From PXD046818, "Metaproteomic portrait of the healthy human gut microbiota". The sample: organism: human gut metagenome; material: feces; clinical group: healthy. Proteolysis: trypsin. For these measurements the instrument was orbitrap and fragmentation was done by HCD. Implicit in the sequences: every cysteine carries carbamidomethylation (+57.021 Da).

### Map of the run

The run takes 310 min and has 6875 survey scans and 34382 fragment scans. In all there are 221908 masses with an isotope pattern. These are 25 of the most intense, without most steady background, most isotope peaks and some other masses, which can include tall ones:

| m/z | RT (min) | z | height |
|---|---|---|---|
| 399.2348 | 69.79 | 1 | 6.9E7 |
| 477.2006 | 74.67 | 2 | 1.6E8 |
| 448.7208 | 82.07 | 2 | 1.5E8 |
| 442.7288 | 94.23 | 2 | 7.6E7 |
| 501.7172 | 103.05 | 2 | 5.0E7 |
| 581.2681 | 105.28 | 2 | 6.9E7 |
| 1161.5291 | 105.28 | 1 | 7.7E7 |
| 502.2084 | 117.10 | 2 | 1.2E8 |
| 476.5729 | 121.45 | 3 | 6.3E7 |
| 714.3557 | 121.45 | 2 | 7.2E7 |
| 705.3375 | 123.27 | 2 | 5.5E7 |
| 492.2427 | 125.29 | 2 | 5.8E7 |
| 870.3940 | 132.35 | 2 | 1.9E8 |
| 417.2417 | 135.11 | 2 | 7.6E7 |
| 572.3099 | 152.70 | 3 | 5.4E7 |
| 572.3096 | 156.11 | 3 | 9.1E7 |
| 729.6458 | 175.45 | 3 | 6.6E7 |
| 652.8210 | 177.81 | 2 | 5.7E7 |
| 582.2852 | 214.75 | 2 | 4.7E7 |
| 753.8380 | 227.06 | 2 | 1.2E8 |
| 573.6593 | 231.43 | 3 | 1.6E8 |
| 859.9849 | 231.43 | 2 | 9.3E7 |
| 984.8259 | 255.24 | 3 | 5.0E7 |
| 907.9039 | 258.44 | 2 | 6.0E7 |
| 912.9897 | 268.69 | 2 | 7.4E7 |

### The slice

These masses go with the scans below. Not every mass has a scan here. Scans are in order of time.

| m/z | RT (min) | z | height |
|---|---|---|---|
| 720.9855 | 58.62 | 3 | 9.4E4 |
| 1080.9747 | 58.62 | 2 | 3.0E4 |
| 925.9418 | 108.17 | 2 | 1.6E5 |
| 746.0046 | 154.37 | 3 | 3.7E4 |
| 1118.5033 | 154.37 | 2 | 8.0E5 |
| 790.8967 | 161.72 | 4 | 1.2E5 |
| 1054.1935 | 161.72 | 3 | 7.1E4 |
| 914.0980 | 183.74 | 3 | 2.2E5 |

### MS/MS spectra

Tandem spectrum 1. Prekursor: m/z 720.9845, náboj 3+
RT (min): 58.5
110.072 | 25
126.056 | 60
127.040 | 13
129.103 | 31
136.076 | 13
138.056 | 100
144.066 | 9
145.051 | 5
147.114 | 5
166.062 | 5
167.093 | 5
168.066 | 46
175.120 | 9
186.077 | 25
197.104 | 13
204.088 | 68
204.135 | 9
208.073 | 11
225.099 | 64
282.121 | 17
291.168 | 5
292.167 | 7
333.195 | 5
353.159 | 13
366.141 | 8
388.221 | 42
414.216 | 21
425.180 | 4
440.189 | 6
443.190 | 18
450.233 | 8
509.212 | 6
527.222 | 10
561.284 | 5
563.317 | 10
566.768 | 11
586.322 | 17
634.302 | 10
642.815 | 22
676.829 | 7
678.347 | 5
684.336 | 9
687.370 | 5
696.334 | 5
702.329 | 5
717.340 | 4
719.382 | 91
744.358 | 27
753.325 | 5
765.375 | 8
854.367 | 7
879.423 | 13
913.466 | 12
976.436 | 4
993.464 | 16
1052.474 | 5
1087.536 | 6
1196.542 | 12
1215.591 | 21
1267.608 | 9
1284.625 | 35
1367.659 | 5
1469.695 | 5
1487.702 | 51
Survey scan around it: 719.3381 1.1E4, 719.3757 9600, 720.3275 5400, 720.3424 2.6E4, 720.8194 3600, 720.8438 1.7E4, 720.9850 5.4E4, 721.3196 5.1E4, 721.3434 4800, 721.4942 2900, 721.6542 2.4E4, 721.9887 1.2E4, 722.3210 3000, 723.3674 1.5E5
Best hit: YKN[+876.3223]NSDISSTR (0.90)
Peaks accounted for: immonium Y at 136.076, ox HexNAc fragment at 138.056, ox HexNAc fragment at 144.066, ox HexNAc-2H2O at 168.066, y1 at 175.120, ox HexNAc-H2O at 186.077, ox HexNAc at 204.088, b2 at 292.167, ox HexHexNAc at 366.141, y4 at 450.233, y10 2+ at 561.284, y5 at 563.317, Y0 2+ at 642.815, y6 at 678.347, Y1 2+ at 744.358, y7 at 765.375, y8 at 879.423, y9-NH3 at 976.436, y9 at 993.464, Y0 at 1284.625, Y1 at 1487.702

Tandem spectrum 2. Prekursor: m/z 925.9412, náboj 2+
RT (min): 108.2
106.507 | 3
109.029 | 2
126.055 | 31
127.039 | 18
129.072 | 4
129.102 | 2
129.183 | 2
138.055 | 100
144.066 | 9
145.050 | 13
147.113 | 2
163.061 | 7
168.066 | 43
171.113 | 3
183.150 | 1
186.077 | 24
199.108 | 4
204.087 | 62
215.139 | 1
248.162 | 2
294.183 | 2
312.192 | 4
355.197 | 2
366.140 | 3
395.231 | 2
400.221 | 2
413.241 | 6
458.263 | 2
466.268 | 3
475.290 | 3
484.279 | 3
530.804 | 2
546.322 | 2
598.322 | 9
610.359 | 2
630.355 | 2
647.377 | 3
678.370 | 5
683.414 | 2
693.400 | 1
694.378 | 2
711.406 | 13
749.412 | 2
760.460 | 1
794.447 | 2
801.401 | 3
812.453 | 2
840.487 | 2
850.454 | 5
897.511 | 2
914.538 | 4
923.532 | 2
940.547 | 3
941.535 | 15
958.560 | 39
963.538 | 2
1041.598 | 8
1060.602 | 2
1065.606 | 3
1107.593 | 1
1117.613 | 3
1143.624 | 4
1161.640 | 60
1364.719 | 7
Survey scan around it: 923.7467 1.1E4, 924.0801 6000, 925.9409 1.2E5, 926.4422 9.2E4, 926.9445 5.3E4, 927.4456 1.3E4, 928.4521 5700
Best hit: TPLTAN[+892.3172]ITK (0.90)
Peaks accounted for: y1-H2O at 129.102, ox HexNAc fragment at 138.055, ox HexNAc fragment at 144.066, y1 at 147.113, ox HexNAc-2H2O at 168.066, a2 at 171.113, ox HexNAc-H2O at 186.077, b2 at 199.108, ox HexNAc at 204.087, LT internal at 215.139, y2 at 248.162, b3-H2O at 294.183, b3 at 312.192, ox HexHexNAc at 366.140, b4-H2O at 395.231, LTAN internal at 400.221, b4 at 413.241, y4-NH3 at 458.263, b5-H2O at 466.268, y4 at 475.290, b5 at 484.279, y5 at 546.322, b6 at 598.322, PLTANI internal at 610.359, y6-NH3 at 630.355, y6 at 647.377, a7 at 683.414, b7-H2O at 693.400, b7-NH3 at 694.378, b7 at 711.406, y7 at 760.460, b8-H2O at 794.447, b8 at 812.453, y8-NH3 at 840.487, Y0 at 958.560, Y1 at 1161.640, Y2 at 1364.719

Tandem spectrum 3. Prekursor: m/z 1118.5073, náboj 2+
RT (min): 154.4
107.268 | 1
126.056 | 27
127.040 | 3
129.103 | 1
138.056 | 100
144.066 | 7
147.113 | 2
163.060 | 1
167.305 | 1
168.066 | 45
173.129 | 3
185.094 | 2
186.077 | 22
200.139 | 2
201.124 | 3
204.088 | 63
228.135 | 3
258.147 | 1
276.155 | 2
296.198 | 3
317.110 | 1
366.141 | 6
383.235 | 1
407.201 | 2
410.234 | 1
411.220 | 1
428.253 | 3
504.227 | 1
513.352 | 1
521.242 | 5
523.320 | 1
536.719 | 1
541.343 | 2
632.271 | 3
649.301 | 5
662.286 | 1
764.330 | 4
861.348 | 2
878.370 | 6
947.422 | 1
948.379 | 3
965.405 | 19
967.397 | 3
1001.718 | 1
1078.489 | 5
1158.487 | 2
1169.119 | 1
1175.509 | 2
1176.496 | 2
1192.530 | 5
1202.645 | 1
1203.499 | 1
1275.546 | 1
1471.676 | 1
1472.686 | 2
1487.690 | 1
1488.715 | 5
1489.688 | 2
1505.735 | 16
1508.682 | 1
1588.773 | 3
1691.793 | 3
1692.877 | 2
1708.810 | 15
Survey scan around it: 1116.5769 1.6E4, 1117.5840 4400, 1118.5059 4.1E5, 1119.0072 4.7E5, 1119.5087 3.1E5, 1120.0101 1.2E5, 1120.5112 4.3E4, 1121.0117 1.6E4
Best hit: LSINISNDQNMEK plus an N-glycan near 730 Da; its composition is open (0.90)
Peaks accounted for: y1-H2O at 129.103, ox HexNAc fragment at 138.056, ox HexNAc fragment at 144.066, y1 at 147.113, ox HexNAc-2H2O at 168.066, a2 at 173.129, ox HexNAc-H2O at 186.077, IN-CO internal at 200.139, b2 at 201.124, ox HexNAc at 204.088, IN internal at 228.135, y2-H2O at 258.147, y2 at 276.155, b3-H2O at 296.198, SND internal at 317.110, ox HexHexNAc at 366.141, y3 at 407.201, b4 at 428.253, y4 at 521.242, b5-H2O at 523.320, b5 at 541.343, y5-NH3 at 632.271, y5 at 649.301, y6 at 764.330, y7-NH3 at 861.348, y7 at 878.370, y8-NH3 at 948.379, y8 at 965.405, y9 at 1078.489, y10-NH3 at 1175.509, y10 at 1192.530, Y0 at 1505.735, Y1 at 1708.810

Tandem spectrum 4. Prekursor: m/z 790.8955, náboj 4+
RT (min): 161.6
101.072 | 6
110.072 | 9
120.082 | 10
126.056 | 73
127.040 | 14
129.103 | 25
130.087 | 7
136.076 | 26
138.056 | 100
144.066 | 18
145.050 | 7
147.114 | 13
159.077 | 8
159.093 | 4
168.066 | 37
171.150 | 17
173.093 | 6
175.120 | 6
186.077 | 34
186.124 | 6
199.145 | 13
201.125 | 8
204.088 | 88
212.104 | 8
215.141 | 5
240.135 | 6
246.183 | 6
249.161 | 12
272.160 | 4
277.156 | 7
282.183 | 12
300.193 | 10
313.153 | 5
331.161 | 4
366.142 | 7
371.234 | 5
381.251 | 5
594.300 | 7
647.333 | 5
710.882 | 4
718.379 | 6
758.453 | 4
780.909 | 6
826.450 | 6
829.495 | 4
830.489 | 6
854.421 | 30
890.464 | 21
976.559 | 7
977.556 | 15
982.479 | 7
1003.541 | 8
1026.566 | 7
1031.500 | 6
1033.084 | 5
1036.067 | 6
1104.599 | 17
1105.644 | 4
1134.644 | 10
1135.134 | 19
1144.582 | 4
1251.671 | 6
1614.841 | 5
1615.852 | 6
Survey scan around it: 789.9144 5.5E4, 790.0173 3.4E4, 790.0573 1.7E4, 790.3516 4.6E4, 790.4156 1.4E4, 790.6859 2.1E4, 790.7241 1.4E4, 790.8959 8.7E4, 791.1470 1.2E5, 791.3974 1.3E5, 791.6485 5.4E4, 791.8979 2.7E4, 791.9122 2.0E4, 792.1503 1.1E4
Best hit: VVTVAALGTN[+1095.3966]ISIHKDEIGK (0.90)
Peaks accounted for: immonium H at 110.072, y1-H2O at 129.103, y1-NH3 at 130.087, ox HexNAc fragment at 138.056, ox HexNAc fragment at 144.066, y1 at 147.114, GT internal at 159.077, ox HexNAc-2H2O at 168.066, a2 at 171.150, ox HexNAc-H2O at 186.077, y2-H2O at 186.124, b2 at 199.145, VT internal at 201.125, ox HexNAc at 204.088, TVA internal at 272.160, b3-H2O at 282.183, b3 at 300.193, ox HexHexNAc at 366.142, VTVA internal at 371.234, b4-H2O at 381.251, y7 at 826.450, y9 at 1026.566, Y0 2+ at 1033.084, Y1 2+ at 1134.644

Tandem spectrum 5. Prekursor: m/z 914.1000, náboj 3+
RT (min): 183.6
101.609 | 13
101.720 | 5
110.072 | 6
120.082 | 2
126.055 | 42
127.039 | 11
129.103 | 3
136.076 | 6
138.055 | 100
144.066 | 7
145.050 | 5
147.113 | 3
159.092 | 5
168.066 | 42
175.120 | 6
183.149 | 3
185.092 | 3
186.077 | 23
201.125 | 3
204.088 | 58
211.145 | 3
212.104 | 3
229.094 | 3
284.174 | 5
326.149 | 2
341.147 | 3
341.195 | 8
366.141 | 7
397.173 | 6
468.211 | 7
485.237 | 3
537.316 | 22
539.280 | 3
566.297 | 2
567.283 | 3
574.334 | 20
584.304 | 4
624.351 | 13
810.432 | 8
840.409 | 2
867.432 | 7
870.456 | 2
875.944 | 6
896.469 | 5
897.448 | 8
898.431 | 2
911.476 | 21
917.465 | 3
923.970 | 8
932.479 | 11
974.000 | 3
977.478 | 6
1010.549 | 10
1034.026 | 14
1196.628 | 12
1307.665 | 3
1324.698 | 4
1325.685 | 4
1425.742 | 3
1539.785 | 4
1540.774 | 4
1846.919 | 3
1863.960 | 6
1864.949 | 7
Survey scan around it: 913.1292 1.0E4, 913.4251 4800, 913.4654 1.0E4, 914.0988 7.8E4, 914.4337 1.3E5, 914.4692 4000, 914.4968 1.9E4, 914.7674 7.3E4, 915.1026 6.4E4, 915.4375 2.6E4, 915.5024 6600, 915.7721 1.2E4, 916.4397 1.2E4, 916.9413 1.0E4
Best hit: IPNNTQWVTWSPVGHK with an N-glycan of about 876 Da, composition not settled (0.90)
Peaks accounted for: immonium H at 110.072, y1-H2O at 129.103, ox HexNAc fragment at 138.055, ox HexNAc fragment at 144.066, y1 at 147.113, immonium W at 159.092, ox HexNAc-2H2O at 168.066, a2 at 183.149, SP internal at 185.092, ox HexNAc-H2O at 186.077, VT internal at 201.125, ox HexNAc at 204.088, b2 at 211.145, PN internal at 212.104, NN internal at 229.094, y2 at 284.174, PNN internal at 326.149, y3 at 341.195, ox HexHexNAc at 366.141, y5 at 537.316, y6 at 624.351, y7 at 810.432, y15-NH3 2+ at 867.432, y15 2+ at 875.944, y8 at 911.476, Y0 2+ at 932.479, y9 at 1010.549, Y1 2+ at 1034.026, y10 at 1196.628, y11-NH3 at 1307.665, y11 at 1324.698, y12 at 1425.742, y13 at 1539.785, Y0 at 1863.960, Y0 13C at 1864.949

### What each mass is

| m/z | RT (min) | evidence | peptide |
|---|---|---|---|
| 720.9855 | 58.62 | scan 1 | YKN[+876.3223]NSDISSTR |
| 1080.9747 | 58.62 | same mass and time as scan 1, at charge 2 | YKN[+876.3223]NSDISSTR |
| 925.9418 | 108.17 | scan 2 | TPLTAN[+892.3172]ITK |
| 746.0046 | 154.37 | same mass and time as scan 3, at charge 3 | LSINISNDQNMEK carrying about 730 Da of N-glycan of unsettled composition |
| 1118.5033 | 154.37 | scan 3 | LSINISNDQNMEK with an N-glycan of about 730 Da, composition not settled |
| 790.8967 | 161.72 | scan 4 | VVTVAALGTN[+1095.3966]ISIHKDEIGK |
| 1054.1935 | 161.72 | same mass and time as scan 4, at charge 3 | VVTVAALGTN[+1095.3966]ISIHKDEIGK |
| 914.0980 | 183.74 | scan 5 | IPNNTQWVTWSPVGHK plus an N-glycan near 876 Da; its composition is open |